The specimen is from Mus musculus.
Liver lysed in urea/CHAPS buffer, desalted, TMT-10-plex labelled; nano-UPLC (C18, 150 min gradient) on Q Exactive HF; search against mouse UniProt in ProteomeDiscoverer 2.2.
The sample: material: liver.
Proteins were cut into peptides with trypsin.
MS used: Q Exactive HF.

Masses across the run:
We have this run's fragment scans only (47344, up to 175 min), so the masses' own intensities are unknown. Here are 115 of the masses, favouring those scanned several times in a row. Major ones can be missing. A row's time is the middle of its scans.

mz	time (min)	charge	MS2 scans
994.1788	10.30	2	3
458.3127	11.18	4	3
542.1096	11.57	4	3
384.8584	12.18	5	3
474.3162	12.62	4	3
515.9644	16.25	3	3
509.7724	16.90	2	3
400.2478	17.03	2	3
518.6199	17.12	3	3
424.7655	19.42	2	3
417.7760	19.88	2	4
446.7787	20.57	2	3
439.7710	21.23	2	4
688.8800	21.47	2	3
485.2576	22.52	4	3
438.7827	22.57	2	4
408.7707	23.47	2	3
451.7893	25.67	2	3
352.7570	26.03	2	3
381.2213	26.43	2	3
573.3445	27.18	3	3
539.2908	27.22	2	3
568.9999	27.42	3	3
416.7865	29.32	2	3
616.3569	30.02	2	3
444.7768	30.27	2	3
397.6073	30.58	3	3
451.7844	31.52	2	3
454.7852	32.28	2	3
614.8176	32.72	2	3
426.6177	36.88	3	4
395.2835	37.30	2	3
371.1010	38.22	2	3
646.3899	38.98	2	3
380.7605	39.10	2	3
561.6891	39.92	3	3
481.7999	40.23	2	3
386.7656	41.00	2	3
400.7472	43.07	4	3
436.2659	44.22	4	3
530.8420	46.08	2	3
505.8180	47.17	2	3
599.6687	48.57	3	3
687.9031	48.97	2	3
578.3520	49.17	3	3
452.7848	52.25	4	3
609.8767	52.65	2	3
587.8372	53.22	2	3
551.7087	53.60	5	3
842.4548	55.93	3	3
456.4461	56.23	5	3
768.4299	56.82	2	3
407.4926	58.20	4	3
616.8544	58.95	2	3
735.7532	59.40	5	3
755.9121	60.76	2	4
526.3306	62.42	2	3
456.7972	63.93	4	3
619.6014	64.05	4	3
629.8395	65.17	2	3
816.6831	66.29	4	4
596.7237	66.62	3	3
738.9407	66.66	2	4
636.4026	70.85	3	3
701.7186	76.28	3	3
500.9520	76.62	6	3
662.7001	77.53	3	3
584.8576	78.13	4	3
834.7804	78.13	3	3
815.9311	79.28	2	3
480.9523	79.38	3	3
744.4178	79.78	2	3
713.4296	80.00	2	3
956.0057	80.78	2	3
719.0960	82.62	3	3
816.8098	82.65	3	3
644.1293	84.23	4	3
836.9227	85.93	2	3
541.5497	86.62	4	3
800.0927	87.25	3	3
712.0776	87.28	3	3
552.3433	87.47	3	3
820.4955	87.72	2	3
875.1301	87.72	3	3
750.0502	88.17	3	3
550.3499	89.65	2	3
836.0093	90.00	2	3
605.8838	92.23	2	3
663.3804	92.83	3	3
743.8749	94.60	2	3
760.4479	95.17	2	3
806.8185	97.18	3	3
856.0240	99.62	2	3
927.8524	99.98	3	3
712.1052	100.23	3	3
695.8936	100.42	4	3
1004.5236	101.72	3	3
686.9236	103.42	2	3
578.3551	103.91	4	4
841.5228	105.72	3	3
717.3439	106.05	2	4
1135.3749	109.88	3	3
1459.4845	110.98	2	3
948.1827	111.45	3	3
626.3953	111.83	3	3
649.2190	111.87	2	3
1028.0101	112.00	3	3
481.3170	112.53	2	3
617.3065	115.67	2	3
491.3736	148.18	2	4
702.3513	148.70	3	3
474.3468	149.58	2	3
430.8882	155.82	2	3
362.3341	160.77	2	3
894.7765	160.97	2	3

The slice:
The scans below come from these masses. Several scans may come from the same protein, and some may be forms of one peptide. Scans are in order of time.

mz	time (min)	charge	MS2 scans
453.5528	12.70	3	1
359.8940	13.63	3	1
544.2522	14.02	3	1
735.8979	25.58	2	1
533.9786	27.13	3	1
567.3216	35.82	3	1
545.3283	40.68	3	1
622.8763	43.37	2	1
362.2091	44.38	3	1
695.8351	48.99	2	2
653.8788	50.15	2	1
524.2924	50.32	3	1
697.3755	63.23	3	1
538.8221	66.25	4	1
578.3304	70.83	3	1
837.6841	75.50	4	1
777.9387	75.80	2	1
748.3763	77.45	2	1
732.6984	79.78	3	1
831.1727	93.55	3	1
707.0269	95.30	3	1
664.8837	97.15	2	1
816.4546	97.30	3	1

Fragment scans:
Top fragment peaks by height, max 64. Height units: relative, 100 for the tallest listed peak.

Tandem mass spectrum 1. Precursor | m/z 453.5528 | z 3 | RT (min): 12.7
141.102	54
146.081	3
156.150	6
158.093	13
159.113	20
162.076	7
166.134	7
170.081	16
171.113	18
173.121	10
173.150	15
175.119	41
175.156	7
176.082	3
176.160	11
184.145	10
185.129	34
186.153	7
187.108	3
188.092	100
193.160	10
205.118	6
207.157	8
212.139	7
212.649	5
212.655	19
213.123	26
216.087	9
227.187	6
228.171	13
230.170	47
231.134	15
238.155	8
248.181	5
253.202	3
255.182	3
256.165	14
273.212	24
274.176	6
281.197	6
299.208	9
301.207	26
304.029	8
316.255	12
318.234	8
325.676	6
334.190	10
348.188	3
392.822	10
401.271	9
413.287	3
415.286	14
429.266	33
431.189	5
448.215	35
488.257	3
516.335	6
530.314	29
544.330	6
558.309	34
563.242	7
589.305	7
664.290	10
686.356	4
Proposed peptide: (+229.16)-AQEHTDTGDR
Confidence: 0.99
Could also be: n/a
From: Torsin-1A-interacting protein 2 (Tor1aip2, Q8BYU6)
What each peak is:
* 230.170 = intact tag
* 175.119 = y1
* 448.215 = y4
* 558.309 = b3
* 429.266 = b2
* 530.314 = a3
* 301.207 = b1
* 273.212 = a1
* 158.093 = y1-NH3
* 664.290 = y6
* 401.271 = a2
* 563.242 = y5
* 431.189 = y4-NH3
* 348.188 = b4^2

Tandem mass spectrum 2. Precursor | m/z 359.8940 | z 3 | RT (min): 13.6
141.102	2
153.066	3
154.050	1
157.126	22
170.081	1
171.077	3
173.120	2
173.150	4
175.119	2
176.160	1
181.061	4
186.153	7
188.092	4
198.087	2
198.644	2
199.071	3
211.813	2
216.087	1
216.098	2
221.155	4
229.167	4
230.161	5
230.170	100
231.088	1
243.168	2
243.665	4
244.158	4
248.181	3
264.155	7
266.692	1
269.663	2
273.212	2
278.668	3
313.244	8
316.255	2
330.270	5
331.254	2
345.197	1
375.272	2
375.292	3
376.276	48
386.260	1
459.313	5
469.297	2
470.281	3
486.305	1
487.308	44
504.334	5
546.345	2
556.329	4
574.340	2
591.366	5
Proposed peptide: (+229.16)-ASVSGAK(+229.16)
Confidence: 0.45
Could also be: (+229.16)-SGLSAGK(+229.16) [0.15]; none of these [0.40]
What each peak is (best match):
* 230.170 = intact tag
* 376.276 = y1
* 487.308 = b3
* 459.313 = a3
* 504.334 = y3
* 591.366 = y4
* 556.329 = b4-H2O
* 244.158 = y3-NH3^2
* 273.212 = a1
* 198.087 = int. SGA-H2O
* 574.340 = b4
* 469.297 = b3-H2O
* 216.098 = int. SGA
* 546.345 = a4

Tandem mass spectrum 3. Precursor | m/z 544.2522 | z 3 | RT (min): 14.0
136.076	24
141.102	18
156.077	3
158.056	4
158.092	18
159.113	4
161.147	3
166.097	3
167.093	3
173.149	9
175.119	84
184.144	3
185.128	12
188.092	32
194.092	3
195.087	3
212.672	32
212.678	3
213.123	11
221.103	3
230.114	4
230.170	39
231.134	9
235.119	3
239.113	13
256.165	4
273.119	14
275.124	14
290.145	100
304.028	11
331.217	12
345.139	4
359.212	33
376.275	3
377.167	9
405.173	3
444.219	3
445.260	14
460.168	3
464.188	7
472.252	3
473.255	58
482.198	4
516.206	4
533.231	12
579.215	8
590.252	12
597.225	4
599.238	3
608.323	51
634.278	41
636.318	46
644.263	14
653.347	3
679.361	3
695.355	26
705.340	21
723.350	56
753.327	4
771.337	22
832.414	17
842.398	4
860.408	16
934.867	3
Proposed peptide: (+229.16)-ENYSHHTQDDR
Confidence: 0.99
Could also be: n/a
From: TAF15 RNA polymerase II, TATA box binding protein (TBP)-associated factor (Taf15, Q8BQ46)
What each peak is:
* 290.145 = y2
* 175.119 = y1
* 473.255 = b2
* 723.350 = b4
* 608.323 = a3
* 636.318 = b3
* 634.278 = y5
* 230.170 = intact tag
* 359.212 = b1
* 695.355 = a4
* 136.076 = imm Y
* 771.337 = y6
* 705.340 = b4-H2O
* 158.092 = y1-NH3
* 832.414 = a5
* 860.408 = b5
* 445.260 = a2
* 275.124 = int. HH
* 273.119 = y2-NH3
* 239.113 = int. HT
* 331.217 = a1
* 533.231 = y4
* 377.167 = y6-H2O^2
* 230.114 = int. TQ
* 516.206 = y4-NH3
* 753.327 = y6-H2O
* 482.198 = int. HTQD
* 842.398 = b5-H2O
* 345.139 = int. TQD
* 221.103 = int. HT-H2O
* 405.173 = y3
* 460.168 = int. TQDD

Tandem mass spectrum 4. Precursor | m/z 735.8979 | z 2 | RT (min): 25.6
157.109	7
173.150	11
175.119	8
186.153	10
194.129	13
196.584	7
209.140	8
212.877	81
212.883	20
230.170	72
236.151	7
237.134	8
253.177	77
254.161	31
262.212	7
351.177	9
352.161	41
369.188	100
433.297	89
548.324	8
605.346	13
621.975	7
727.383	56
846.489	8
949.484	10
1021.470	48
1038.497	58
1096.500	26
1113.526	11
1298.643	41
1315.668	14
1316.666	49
Proposed peptide: RPDQQLQGDGK(+229.16)
Confidence: 0.99
Could also be: n/a
From: SERPINE1 mRNA-binding protein 1 (Serbp1, Q9CY58)
What each peak is:
* 369.188 = b3
* 433.297 = y2
* 230.170 = intact tag
* 1038.497 = b9
* 727.383 = p-NH3^2
* 1021.470 = b9-NH3
* 352.161 = b3-NH3
* 254.161 = b2
* 605.346 = y4
* 351.177 = b3-H2O
* 548.324 = y3
* 846.489 = y6
* 237.134 = b2-NH3
* 236.151 = b2-H2O

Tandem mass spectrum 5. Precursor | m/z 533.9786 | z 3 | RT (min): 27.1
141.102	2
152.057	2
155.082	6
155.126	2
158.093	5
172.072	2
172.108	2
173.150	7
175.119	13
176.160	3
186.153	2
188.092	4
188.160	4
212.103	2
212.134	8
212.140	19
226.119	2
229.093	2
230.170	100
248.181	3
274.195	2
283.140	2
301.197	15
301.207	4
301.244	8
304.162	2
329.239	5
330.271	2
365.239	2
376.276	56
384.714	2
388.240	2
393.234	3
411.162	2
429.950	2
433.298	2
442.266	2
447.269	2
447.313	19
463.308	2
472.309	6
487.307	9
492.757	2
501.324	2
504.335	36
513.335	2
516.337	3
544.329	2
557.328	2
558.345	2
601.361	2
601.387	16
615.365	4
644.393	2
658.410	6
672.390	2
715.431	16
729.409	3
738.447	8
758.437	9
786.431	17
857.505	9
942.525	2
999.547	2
Proposed peptide: K(+229.16)EAGGGGVGGPGAK(+229.16)
Confidence: 0.90
Could also be: (+229.16)-KEAGGGGVGGPGAK(+229.16) [0.05]
From: SERPINE1 mRNA-binding protein 1 (Serbp1, Q9CY58)
What each peak is (best match):
* 230.170 = intact tag
* 376.276 = y1
* 504.335 = y3
* 447.313 = y2
* 786.431 = b7
* 715.431 = y6
* 601.387 = y4
* 301.197 = y4^2
* 487.307 = b2
* 758.437 = a7
* 658.410 = y5
* 155.082 = int. GP
* 615.365 = b4
* 729.409 = b6
* 229.093 = int. GGGG
* 330.271 = a1
* 172.072 = int. GGG
* 212.103 = int. GGP
* 644.393 = a5
* 672.390 = b5
* 283.140 = int. GPGA
* 384.714 = b7-H2O^2
* 558.345 = b3
* 226.119 = int. PGA
* 999.547 = b10
* 942.525 = b9

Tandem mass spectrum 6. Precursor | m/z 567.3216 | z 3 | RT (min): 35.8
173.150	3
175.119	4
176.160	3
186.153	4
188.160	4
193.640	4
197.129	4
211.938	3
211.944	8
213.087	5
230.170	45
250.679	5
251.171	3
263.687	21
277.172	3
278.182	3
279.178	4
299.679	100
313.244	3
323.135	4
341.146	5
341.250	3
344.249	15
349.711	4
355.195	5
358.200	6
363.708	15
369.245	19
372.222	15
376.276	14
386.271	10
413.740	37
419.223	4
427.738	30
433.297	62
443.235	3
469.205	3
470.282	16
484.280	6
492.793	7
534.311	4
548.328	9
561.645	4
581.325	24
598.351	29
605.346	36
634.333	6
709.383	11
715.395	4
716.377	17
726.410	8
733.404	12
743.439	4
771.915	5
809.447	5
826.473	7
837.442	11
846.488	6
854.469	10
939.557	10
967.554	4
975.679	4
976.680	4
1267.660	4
Against scan 4, the neutral mass is about 229.16 Da heavier. Shared peaks include scan 4's y2, y3, y4 and y6. Shifted by that mass: scan 4's b3 to 598.351, b9 to 1267.660.
Proposed peptide: (+229.16)-RPDQQLQGDGK(+229.16)
Confidence: 0.99
Could also be: n/a
From: SERPINE1 mRNA-binding protein 1 (Serbp1, Q9CY58)
What each peak is:
* 299.679 = b3^2
* 433.297 = y2
* 230.170 = intact tag
* 605.346 = y4
* 427.738 = b5^2
* 598.351 = b3
* 581.325 = b3-NH3
* 716.377 = y5-NH3
* 363.708 = b4^2
* 376.276 = y1
* 733.404 = y5
* 837.442 = b5-NH3
* 709.383 = b4-NH3
* 386.271 = b1
* 854.469 = b5
* 939.557 = a6
* 548.328 = y3
* 726.410 = b4
* 826.473 = a5
* 484.280 = b6^2
* 358.200 = y5-H2O^2
* 634.333 = b9^2
* 846.488 = y6
* 355.195 = b4-NH3^2
* 213.087 = int. PD
* 341.146 = int. PDQ
* 715.395 = y5-H2O
* 561.645 = p-NH3^3
* 967.554 = b6
* 1267.660 = b9
* 193.640 = b1^2
* 419.223 = b5-NH3^2
* 469.205 = int. PDQQ

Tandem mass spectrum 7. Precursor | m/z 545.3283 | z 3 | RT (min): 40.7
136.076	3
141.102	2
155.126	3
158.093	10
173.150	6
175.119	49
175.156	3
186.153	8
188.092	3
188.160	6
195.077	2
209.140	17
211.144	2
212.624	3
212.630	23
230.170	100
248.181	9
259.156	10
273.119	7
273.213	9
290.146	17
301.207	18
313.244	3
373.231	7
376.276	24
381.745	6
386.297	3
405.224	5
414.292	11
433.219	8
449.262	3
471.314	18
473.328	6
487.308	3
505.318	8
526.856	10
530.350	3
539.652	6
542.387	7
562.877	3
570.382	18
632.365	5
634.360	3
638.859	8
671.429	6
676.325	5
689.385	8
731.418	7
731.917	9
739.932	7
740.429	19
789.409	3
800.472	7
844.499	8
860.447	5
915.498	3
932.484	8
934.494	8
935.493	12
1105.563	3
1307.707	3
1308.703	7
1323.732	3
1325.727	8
Proposed peptide: RFEK(+229.16)PLEEK(+229.16)
Confidence: 0.80
Could also be: none of these [0.20]
From: SERPINE1 mRNA-binding protein 1 (Serbp1, Q9CY58), if the peptide is right
What each peak is:
* 230.170 = intact tag
* 376.276 = y1
* 505.318 = y2
* 433.219 = b3
* 844.499 = y5
* 539.652 = p-NH3^3
* 405.224 = a3
* 634.360 = y3
* 487.308 = y2-H2O

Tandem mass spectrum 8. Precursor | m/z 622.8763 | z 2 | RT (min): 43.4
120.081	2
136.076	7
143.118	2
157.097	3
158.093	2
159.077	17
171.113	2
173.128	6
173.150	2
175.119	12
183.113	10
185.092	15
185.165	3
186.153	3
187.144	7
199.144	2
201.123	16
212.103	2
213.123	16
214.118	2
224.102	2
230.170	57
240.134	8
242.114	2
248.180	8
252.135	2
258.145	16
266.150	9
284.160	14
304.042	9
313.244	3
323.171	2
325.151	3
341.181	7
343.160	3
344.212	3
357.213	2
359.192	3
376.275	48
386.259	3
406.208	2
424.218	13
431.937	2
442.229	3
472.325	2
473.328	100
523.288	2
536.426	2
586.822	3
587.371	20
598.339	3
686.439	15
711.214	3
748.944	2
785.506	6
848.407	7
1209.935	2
Proposed peptide: SAVTTVVNPK(+229.16)
Confidence: 0.99
Could also be: n/a
From: Integrin beta-1 (Itgb1, P09055)
What each peak is:
* 473.328 = y2
* 230.170 = intact tag
* 376.275 = y1
* 587.371 = y3
* 159.077 = b2
* 258.145 = b3
* 201.123 = int. VT
* 686.439 = y4
* 183.113 = int. VT-H2O
* 240.134 = b3-H2O
* 341.181 = b4-H2O
* 173.128 = int. VT-CO
* 785.506 = y5
* 442.229 = b5-H2O
* 359.192 = b4
* 214.118 = int. VN
* 171.113 = int. AV
* 212.103 = int. NP
* 199.144 = int. VV
* 143.118 = int. AV-CO

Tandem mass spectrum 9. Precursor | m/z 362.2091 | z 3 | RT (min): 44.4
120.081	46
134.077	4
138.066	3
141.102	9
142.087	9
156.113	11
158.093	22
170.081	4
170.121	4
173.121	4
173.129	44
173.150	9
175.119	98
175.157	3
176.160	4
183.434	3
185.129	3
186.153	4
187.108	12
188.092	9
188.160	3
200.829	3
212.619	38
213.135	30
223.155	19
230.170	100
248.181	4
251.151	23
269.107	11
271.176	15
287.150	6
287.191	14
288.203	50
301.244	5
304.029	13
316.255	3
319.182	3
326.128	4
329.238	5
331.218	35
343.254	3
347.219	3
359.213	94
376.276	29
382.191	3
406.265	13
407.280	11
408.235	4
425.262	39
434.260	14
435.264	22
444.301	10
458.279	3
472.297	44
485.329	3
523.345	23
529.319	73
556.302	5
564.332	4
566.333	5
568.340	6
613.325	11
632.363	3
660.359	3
Proposed peptide: (+229.16)-ELGMHLR
Confidence: 0.99
Could also be: n/a
From: Cell death regulator Aven (Aven, Q9D9K3)
What each peak is:
* 230.170 = intact tag
* 175.119 = y1
* 359.213 = b1
* 529.319 = b3
* 288.203 = y2
* 472.297 = b2
* 425.262 = y3
* 331.218 = a1
* 213.135 = y3^2
* 251.151 = int. HL
* 158.093 = y1-NH3
* 223.155 = int. HL-CO
* 271.176 = y2-NH3
* 613.325 = y5
* 269.107 = int. MH
* 444.301 = a2
* 556.302 = y4
* 326.128 = int. GMH
* 408.235 = y3-NH3
* 632.363 = a4
* 660.359 = b4
* 382.191 = int. MHL

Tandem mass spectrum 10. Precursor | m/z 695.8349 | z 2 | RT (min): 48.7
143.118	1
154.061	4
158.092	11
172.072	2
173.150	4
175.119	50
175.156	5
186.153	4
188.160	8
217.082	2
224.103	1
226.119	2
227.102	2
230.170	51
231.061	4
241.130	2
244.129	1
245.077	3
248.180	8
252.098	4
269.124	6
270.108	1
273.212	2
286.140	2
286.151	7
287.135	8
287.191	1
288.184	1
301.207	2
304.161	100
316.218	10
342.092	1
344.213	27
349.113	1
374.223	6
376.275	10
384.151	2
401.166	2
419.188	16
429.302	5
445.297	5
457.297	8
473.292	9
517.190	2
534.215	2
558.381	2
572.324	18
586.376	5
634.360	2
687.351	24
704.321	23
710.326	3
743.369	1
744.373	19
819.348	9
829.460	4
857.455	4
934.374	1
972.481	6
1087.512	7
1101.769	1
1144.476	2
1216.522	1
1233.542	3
Proposed peptide: (+229.16)-NLDDGIDDER
Confidence: 0.99
Could also be: n/a
From: Polyadenylate-binding protein 1 (Pabpc1, P29341)
What each peak is:
* 304.161 = y2
* 230.170 = intact tag
* 175.119 = y1
* 344.213 = b1
* 687.351 = b4
* 704.321 = y6
* 744.373 = b5
* 572.324 = b3
* 419.188 = y3
* 158.092 = y1-NH3
* 316.218 = a1
* 819.348 = y7
* 287.135 = y2-NH3
* 457.297 = b2
* 1087.512 = b8
* 286.151 = y2-H2O
* 972.481 = b7
* 429.302 = a2
* 231.061 = int. DD
* 857.455 = b6
* 829.460 = a6
* 245.077 = int. DE
* 401.166 = int. LDDG
* 517.190 = y4-NH3
* 286.140 = int. DGI
* 217.082 = int. DE-CO
* 534.215 = y4
* 934.374 = y8

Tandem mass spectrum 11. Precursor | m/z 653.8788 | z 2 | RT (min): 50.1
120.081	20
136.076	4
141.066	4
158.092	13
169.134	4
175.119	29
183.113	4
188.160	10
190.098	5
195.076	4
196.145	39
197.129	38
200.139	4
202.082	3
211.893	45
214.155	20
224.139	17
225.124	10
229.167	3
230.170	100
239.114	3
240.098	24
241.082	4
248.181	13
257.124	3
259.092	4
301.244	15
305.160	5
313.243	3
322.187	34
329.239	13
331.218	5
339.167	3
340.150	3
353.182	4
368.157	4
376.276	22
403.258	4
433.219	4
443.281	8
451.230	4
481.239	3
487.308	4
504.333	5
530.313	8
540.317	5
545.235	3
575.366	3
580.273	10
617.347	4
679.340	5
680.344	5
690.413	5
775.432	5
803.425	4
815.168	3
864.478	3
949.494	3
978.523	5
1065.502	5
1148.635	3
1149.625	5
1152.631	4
Proposed peptide: (+229.16)-VNSSWQK(+229.16)
Confidence: 0.90
Could also be: n/a
From: Pyridoxal phosphate homeostasis protein (Plpbp, Q9Z2Y8)
What each peak is:
* 230.170 = intact tag
* 376.276 = y1
* 301.244 = a1
* 329.239 = b1
* 443.281 = b2
* 530.313 = b3
* 978.523 = y6
* 775.432 = a5
* 690.413 = y3
* 504.333 = y2
* 617.347 = b4
* 803.425 = b5
* 487.308 = y2-NH3
* 864.478 = y5

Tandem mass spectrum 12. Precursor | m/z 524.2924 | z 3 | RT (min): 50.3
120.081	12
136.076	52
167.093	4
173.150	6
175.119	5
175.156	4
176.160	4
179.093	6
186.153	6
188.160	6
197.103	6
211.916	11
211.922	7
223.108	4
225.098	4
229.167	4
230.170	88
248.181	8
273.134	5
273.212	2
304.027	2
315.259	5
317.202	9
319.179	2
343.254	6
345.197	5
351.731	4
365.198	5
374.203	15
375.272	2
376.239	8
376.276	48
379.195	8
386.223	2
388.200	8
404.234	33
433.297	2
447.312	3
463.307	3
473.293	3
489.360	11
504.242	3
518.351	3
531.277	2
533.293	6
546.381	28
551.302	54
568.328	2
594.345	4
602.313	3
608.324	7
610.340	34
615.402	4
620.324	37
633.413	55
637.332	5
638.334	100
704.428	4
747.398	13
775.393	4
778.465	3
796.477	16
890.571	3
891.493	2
Proposed peptide: (+229.16)-SSFSHYSGLK(+229.16)
Confidence: 0.99
Could also be: n/a
From: SERPINE1 mRNA-binding protein 1 (Serbp1, Q9CY58)
What each peak is:
* 638.334 = b4
* 230.170 = intact tag
* 633.413 = y4
* 551.302 = b3
* 136.076 = imm Y
* 376.276 = y1
* 620.324 = b4-H2O
* 610.340 = a4
* 404.234 = b2
* 546.381 = y3
* 796.477 = y5
* 747.398 = a5
* 120.081 = imm F
* 489.360 = y2
* 317.202 = b1
* 388.200 = b5^2
* 379.195 = b5-H2O^2
* 376.239 = a2
* 533.293 = b3-H2O
* 197.103 = int. SH-CO
* 225.098 = int. SH
* 775.393 = b5
* 615.402 = y4-H2O
* 778.465 = y5-H2O
* 504.242 = b7-H2O^2
* 386.223 = b2-H2O

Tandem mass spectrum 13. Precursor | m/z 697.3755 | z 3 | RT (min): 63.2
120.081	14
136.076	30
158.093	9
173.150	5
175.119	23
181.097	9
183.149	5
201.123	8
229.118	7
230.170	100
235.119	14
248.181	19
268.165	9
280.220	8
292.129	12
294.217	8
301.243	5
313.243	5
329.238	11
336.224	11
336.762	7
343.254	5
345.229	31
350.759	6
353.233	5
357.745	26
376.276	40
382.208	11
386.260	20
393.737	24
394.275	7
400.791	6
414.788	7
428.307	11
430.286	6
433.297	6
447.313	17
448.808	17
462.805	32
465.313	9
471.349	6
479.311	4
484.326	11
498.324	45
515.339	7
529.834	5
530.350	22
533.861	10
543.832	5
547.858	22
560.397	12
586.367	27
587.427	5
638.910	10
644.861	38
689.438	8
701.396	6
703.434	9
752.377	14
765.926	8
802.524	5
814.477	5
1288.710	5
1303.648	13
Proposed peptide: (+229.16)-VVSRN(+0.98)GESSELDLQGIR via the M+1 peak
Confidence: 0.90
Could also be: n/a
From: Protein canopy homolog 2 (Cnpy2, Q9QXT0)
What each peak is:
* 230.170 = intact tag
* 586.367 = y5
* 393.737 = b5^2
* 175.119 = y1
* 752.377 = b12^2
* 1303.648 = y12
* 336.224 = b4^2
* 428.307 = b2
* 329.238 = b1
* 158.093 = y1-NH3
* 515.339 = b3
* 701.396 = y6
* 814.477 = y7
* 301.243 = a1

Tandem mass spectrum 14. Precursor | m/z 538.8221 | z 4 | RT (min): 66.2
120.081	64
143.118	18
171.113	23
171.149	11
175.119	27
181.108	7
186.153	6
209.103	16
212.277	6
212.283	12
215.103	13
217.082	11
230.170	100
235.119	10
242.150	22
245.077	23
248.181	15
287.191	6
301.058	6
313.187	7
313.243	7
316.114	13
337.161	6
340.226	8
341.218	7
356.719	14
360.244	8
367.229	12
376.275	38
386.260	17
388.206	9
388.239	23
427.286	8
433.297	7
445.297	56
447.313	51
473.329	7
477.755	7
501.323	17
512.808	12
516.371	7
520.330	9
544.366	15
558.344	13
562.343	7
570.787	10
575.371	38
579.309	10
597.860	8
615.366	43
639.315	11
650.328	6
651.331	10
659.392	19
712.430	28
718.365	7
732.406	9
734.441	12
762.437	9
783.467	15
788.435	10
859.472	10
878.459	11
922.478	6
Proposed peptide: SK(+229.16)VDEAVAVLQAHQAK(+229.16)
Confidence: 0.90
Could also be: n/a
From: Polyadenylate-binding protein 1 (Pabpc1, P29341)
What each peak is:
* 230.170 = intact tag
* 445.297 = b2
* 447.313 = y2
* 376.275 = y1
* 575.371 = y3
* 712.430 = y4
* 242.150 = int. AVA
* 659.392 = b4
* 783.467 = y5
* 544.366 = b3
* 356.719 = y4^2
* 316.114 = int. DEA
* 558.344 = y3-NH3
* 512.808 = y7^2
* 788.435 = b5
* 859.472 = b6
* 427.286 = b2-H2O
* 597.860 = y9^2
* 562.343 = y8^2
* 341.218 = int. VLQ
* 313.187 = int. LQA
* 516.371 = a3
* 337.161 = int. QAH

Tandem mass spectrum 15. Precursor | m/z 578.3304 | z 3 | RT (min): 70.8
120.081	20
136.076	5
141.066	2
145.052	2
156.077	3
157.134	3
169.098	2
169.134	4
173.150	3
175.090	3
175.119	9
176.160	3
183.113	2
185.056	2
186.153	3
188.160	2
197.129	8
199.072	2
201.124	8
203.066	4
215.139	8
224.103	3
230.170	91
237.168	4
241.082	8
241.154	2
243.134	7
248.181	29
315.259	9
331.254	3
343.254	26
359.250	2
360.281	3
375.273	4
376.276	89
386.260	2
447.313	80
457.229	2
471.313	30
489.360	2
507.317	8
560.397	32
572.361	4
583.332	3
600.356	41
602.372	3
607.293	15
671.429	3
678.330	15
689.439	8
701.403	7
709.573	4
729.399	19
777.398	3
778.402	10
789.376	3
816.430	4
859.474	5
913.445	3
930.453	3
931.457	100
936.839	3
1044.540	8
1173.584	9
Proposed peptide: (+229.16)-LQEESDLELAK(+229.16)
Confidence: 0.99
Could also be: n/a
From: Eukaryotic translation initiation factor 3 subunit J-A (Eif3j1, Q3UGC7) (or a close relative)
What each peak is:
* 931.457 = b6
* 230.170 = intact tag
* 376.276 = y1
* 447.313 = y2
* 600.356 = b3
* 560.397 = y3
* 471.313 = b2
* 343.254 = b1
* 729.399 = b4
* 1173.584 = b8
* 315.259 = a1
* 215.139 = int. LE-CO
* 689.439 = y4
* 1044.540 = b7
* 243.134 = int. LE
* 701.403 = a4
* 816.430 = b5
* 203.066 = int. SD
* 572.361 = a3
* 913.445 = b6-H2O
* 583.332 = b3-NH3
* 671.429 = y4-H2O
* 359.250 = y1-NH3
* 185.056 = int. SD-H2O

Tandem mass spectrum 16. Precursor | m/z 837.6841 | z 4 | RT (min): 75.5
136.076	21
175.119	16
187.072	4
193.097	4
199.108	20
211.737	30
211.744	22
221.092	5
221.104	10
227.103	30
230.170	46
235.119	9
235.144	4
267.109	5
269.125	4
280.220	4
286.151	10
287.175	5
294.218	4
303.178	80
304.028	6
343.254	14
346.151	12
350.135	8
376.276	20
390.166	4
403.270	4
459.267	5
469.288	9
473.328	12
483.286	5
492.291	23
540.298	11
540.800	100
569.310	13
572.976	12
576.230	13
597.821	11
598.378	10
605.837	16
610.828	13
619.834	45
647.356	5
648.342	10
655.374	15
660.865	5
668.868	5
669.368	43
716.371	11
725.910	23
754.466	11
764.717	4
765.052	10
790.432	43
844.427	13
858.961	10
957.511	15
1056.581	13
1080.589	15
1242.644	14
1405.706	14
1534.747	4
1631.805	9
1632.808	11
Proposed peptide: (+229.16)-K(+229.16)FAC(+57.02)N(+0.98)GTVIEHPEYGEVIQLQGDQR
Confidence: 0.99
Could also be: n/a
From: Eukaryotic translation initiation factor 1 (Eif1, P48024) (or a close relative)
What each peak is:
* 540.800 = b5^2
* 303.178 = y2
* 230.170 = intact tag
* 619.834 = b7^2
* 669.368 = b8^2
* 790.432 = b10^2
* 227.103 = int. PE
* 725.910 = b9^2
* 136.076 = imm Y
* 199.108 = int. PE-CO
* 175.119 = y1
* 957.511 = y8
* 1080.589 = b5
* 1242.644 = y11
* 1405.706 = y12
* 1056.581 = y9
* 610.828 = b7-H2O^2
* 569.310 = b6^2
* 576.230 = int. PEYGE
* 844.427 = y7
* 572.976 = b11^3
* 716.371 = y6
* 1632.808 = y14 M+1
* 858.961 = b11^2
* 648.342 = b13^3
* 286.151 = y2-NH3
* 765.052 = b16^3 M+1
* 1631.805 = y14
* 235.119 = int. HP
* 350.135 = int. EYG
* 483.286 = b4^2
* 267.109 = int. EH
* 221.092 = int. YG
* 1534.747 = y13
* 403.270 = b3^2
* 390.166 = int. PEY
* 187.072 = int. GE
* 193.097 = int. YG-CO
* 764.717 = b16^3
* 294.218 = b1^2

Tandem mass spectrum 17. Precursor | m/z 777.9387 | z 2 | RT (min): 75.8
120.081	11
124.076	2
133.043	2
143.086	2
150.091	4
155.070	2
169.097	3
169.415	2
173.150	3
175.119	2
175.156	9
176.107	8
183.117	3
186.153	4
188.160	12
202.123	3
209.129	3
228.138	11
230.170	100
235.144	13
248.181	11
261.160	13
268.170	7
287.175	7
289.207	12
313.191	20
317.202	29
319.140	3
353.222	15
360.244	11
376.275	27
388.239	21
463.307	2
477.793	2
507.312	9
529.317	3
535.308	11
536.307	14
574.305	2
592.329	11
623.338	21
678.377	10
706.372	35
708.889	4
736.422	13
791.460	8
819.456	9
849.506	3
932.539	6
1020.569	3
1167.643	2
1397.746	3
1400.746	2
Proposed peptide: (+229.16)-SAFGNILSC(+57.02)K(+229.16)
Confidence: 0.99
Could also be: n/a
From: Polyadenylate-binding protein 1 (Pabpc1, P29341)
What each peak is:
* 230.170 = intact tag
* 706.372 = b5
* 317.202 = b1
* 376.275 = y1
* 623.338 = y3
* 388.239 = b2
* 536.307 = y2
* 736.422 = y4
* 289.207 = a1
* 592.329 = b4
* 120.081 = imm F
* 535.308 = b3
* 360.244 = a2
* 678.377 = a5
* 819.456 = b6
* 507.312 = a3
* 791.460 = a6
* 932.539 = b7
* 849.506 = y5
* 1020.569 = y7
* 319.140 = int. FGN
* 1167.643 = y8
* 133.043 = imm C(cam)

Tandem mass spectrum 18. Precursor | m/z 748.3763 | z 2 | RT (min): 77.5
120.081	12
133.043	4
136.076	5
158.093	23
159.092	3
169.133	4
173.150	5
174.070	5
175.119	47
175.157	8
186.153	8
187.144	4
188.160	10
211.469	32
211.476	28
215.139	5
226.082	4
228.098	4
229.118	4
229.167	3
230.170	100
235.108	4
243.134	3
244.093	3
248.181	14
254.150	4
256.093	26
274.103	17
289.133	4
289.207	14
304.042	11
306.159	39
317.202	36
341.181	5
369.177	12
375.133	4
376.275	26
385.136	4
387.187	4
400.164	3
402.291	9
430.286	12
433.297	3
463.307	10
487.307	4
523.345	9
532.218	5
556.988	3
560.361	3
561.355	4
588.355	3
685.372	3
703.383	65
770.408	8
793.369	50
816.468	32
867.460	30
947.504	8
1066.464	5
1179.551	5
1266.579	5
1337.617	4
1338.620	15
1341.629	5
Proposed peptide: (+229.16)-SLGTDLMNEMR
Confidence: 0.99
Could also be: n/a
From: Integrin beta-1 (Itgb1, P09055)
What each peak is:
* 230.170 = intact tag
* 703.383 = b5
* 793.369 = y6
* 175.119 = y1
* 306.159 = y2
* 317.202 = b1
* 816.468 = b6
* 256.093 = int. GTD-H2O
* 158.093 = y1-NH3
* 274.103 = int. GTD
* 289.207 = a1
* 430.286 = b2
* 402.291 = a2
* 947.504 = b7
* 532.218 = y4-NH3
* 1066.464 = y9
* 1179.551 = y10
* 229.118 = int. DL
* 289.133 = y2-NH3
* 375.133 = int. MNE
* 487.307 = b3
* 226.082 = int. NE-H2O
* 387.187 = int. LGTD
* 685.372 = b5-H2O
* 244.093 = int. NE
* 560.361 = a4
* 588.355 = b4

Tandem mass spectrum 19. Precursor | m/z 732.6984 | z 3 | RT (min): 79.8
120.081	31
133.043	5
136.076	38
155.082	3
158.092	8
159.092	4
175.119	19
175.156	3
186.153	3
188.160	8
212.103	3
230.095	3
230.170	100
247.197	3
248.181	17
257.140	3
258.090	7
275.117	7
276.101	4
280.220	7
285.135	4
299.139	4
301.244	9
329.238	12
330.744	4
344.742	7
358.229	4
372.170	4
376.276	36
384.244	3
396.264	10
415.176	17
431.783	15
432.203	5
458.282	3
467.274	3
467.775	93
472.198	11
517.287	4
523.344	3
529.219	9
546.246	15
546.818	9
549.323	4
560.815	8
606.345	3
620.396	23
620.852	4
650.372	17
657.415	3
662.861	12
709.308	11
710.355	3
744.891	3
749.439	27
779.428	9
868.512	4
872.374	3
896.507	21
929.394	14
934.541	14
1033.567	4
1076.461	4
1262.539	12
Proposed peptide: (+229.16)-K(+229.16)TMDWFGYYGGPC(+57.02)R
Confidence: 0.99
Could also be: n/a
From: 4-hydroxy-2-oxoglutarate aldolase, mitochondrial (Hoga1, Q9DCU9)
What each peak is:
* 230.170 = intact tag
* 467.775 = b4^2
* 136.076 = imm Y
* 120.081 = imm F
* 175.119 = y1
* 415.176 = y3-NH3
* 546.246 = y5
* 934.541 = b4
* 929.394 = y8
* 1262.539 = y10
* 662.861 = b7^2
* 709.308 = y6
* 472.198 = y4-NH3
* 529.219 = y5-NH3
* 560.815 = b5^2
* 158.092 = y1-NH3
* 344.742 = b2^2
* 258.090 = int. PC(+57.02)
* 432.203 = y3
* 133.043 = imm C(cam)
* 159.092 = imm W
* 1076.461 = y9
* 155.082 = int. GP
* 212.103 = int. GGP
* 230.095 = int. PC(+57.02)-CO
* 872.374 = y7

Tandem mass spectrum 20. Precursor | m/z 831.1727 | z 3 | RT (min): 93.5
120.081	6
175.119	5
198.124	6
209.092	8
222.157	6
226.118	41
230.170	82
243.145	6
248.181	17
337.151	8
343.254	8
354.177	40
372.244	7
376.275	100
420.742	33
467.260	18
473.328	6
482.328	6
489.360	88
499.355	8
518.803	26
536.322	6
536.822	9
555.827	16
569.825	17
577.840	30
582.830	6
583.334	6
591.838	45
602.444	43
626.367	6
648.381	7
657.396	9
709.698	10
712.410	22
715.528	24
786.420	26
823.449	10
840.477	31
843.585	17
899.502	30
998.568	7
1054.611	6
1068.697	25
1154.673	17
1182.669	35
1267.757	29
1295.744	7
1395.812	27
Proposed peptide: (+229.16)-LRPEDITQIQPQQLLLK(+229.16)
Confidence: 0.99
Could also be: n/a
From: Integrin beta-1 (Itgb1, P09055)
What each peak is:
* 376.275 = y1
* 489.360 = y2
* 230.170 = intact tag
* 591.838 = b8^2
* 602.444 = y3
* 226.118 = int. QP
* 354.177 = int. QPQ
* 1182.669 = b8
* 420.742 = b5^2
* 840.477 = b5
* 1267.757 = a9
* 518.803 = b7-H2O^2
* 1068.697 = y7
* 715.528 = y4
* 712.410 = b10^2
* 467.260 = int. QIQP
* 1154.673 = a8
* 843.585 = y5
* 823.449 = b5-NH3
* 499.355 = b2
* 343.254 = b1
* 1295.744 = b9
* 648.381 = b9^2
* 583.334 = b8-H2O^2 M+1
* 582.830 = b8-H2O^2
* 198.124 = int. QP-CO
* 482.328 = b2-NH3
* 1054.611 = b7

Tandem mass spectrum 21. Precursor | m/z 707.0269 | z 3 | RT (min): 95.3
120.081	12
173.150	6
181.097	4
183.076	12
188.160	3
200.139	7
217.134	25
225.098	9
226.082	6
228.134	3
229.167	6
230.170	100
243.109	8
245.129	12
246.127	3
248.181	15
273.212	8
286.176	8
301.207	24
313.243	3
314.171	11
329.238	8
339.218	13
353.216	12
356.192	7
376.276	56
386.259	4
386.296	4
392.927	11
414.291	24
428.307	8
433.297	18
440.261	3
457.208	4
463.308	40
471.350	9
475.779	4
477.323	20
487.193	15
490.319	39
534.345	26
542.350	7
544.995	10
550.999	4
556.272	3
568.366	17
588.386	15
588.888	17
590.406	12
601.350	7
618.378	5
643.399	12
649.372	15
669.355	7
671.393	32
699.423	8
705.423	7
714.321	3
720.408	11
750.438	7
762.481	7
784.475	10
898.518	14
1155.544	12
Proposed peptide: (+42.01)-SAIQNLHSFDPFADASK(+229.16)
Confidence: 0.99
Could also be: n/a
From: Eukaryotic translation initiation factor 1 (Eif1, P48024)
What each peak is:
* 230.170 = intact tag
* 376.276 = y1
* 463.308 = y2
* 534.345 = y3
* 487.193 = int. HSFD
* 649.372 = y4
* 120.081 = imm F
* 183.076 = b2-H2O
* 1155.544 = b10
* 720.408 = y5
* 314.171 = b3
* 286.176 = a3
* 669.355 = b6
* 356.192 = int. IQN
* 556.272 = b5
Probable co-eluting peptide: (+229.16)-ALPGHLK(+229.16)PFETLLSQNQGGK(+229.16) [z=4] - b2 414.291, y2 433.297, y3 490.319, b4 568.366, y4 618.378, b5 705.423

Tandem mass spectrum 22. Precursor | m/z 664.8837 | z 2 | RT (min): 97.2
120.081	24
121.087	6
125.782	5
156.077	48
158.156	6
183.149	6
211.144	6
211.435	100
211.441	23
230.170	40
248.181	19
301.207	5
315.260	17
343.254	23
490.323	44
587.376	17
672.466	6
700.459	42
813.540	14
Proposed peptide: (+229.16)-LFPLIQTMH
Confidence: 0.99
Could also be: n/a
From: a variant or close relative of Polyadenylate-binding protein 1 (Pabpc1, P29341)
What each peak is:
* 156.077 = y1
* 490.323 = b2
* 700.459 = b4
* 230.170 = intact tag
* 120.081 = imm F
* 343.254 = b1
* 315.260 = a1
* 587.376 = b3
* 813.540 = b5
* 672.466 = a4
* 211.144 = int. PL
* 183.149 = int. PL-CO

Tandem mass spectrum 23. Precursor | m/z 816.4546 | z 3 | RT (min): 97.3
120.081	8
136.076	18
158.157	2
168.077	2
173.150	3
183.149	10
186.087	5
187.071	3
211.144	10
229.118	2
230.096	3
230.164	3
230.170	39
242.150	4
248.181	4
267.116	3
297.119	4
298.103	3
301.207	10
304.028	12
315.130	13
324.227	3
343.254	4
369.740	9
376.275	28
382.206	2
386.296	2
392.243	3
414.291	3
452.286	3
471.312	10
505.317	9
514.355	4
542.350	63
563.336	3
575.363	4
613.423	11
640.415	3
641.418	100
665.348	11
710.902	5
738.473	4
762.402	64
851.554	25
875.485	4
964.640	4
Proposed peptide: (+229.16)-AIGAVPLIQGEYMIPC(+57.02)EK(+229.16)
Confidence: 0.99
Could also be: n/a
From: Cathepsin D (Ctsd, P18242)
What each peak is:
* 641.418 = b5
* 762.402 = y4
* 542.350 = b4
* 230.170 = intact tag
* 376.275 = y1
* 851.554 = b7
* 136.076 = imm Y
* 315.130 = int. QGE
* 665.348 = y3
* 613.423 = a5
* 183.149 = int. PL-CO
* 301.207 = b1
* 211.144 = int. PL
* 471.312 = b3
* 505.317 = y2
* 186.087 = int. QG
* 514.355 = a4
* 297.119 = int. QGE-H2O
* 964.640 = b8
* 738.473 = b6
* 875.485 = y5
* 242.150 = int. IQ
* 452.286 = int. PLIQ
* 324.227 = int. PLI
* 187.071 = int. GE
* 414.291 = b2
* 386.296 = a2

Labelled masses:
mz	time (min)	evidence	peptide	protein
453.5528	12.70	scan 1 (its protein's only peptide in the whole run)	(+229.16)-AQEHTDTGDR	Tor1aip2 (rests on one peptide)
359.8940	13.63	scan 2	(+229.16)-ASVSGAK(+229.16) (only a guess)	-
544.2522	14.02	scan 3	(+229.16)-ENYSHHTQDDR	Taf15
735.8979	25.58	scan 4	RPDQQLQGDGK(+229.16)	Serbp1
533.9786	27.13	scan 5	K(+229.16)EAGGGGVGGPGAK(+229.16) (site uncertain)	Serbp1
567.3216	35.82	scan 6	(+229.16)-RPDQQLQGDGK(+229.16)	Serbp1
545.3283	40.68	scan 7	RFEK(+229.16)PLEEK(+229.16) (uncertain)	Serbp1, if the peptide is right
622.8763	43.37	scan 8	SAVTTVVNPK(+229.16)	Itgb1
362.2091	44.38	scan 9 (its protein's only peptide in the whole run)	(+229.16)-ELGMHLR	Aven (rests on one peptide)
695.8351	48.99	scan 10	(+229.16)-NLDDGIDDER	Pabpc1
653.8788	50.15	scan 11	(+229.16)-VNSSWQK(+229.16)	Plpbp
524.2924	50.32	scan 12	(+229.16)-SSFSHYSGLK(+229.16)	Serbp1
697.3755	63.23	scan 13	(+229.16)-VVSRN(+0.98)GESSELDLQGIR via the M+1 peak	Cnpy2
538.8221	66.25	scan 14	SK(+229.16)VDEAVAVLQAHQAK(+229.16)	Pabpc1
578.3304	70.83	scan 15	(+229.16)-LQEESDLELAK(+229.16)	Eif3j1 (or a close relative)
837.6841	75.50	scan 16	(+229.16)-K(+229.16)FAC(+57.02)N(+0.98)GTVIEHPEYGEVIQLQGDQR	Eif1 (or a close relative)
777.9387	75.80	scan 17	(+229.16)-SAFGNILSC(+57.02)K(+229.16)	Pabpc1
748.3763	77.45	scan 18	(+229.16)-SLGTDLMNEMR	Itgb1
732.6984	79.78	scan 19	(+229.16)-K(+229.16)TMDWFGYYGGPC(+57.02)R	Hoga1
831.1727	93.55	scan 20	(+229.16)-LRPEDITQIQPQQLLLK(+229.16)	Itgb1
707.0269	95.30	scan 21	(+42.01)-SAIQNLHSFDPFADASK(+229.16)	Eif1
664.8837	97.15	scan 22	(+229.16)-LFPLIQTMH	a variant or close relative of Pabpc1
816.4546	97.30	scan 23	(+229.16)-AIGAVPLIQGEYMIPC(+57.02)EK(+229.16)	Ctsd

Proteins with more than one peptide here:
- Scans 4, 5, 6 and 12: 3 peptides of SERPINE1 mRNA-binding protein 1 (Serbp1, Q9CY58). These scans cover residues 39-52, 112-122 and 202-211 of its 407 residues. Scan 7 may belong here too.
- Scans 8, 18 and 20: 3 peptides of Integrin beta-1 (Itgb1, P09055). These scans cover residues 106-122, 164-174 and 785-794 of its 798 residues.
- Scans 10, 14, 17 and 22: 4 peptides of Polyadenylate-binding protein 1 (Pabpc1, P29341) or of its close relatives.
- Scans 16 and 21: 2 peptides of Eukaryotic translation initiation factor 1 (Eif1, P48024). These scans cover residues 2-18 and 66-90 of its 113 residues. 1 of the peptides could also come from a close relative.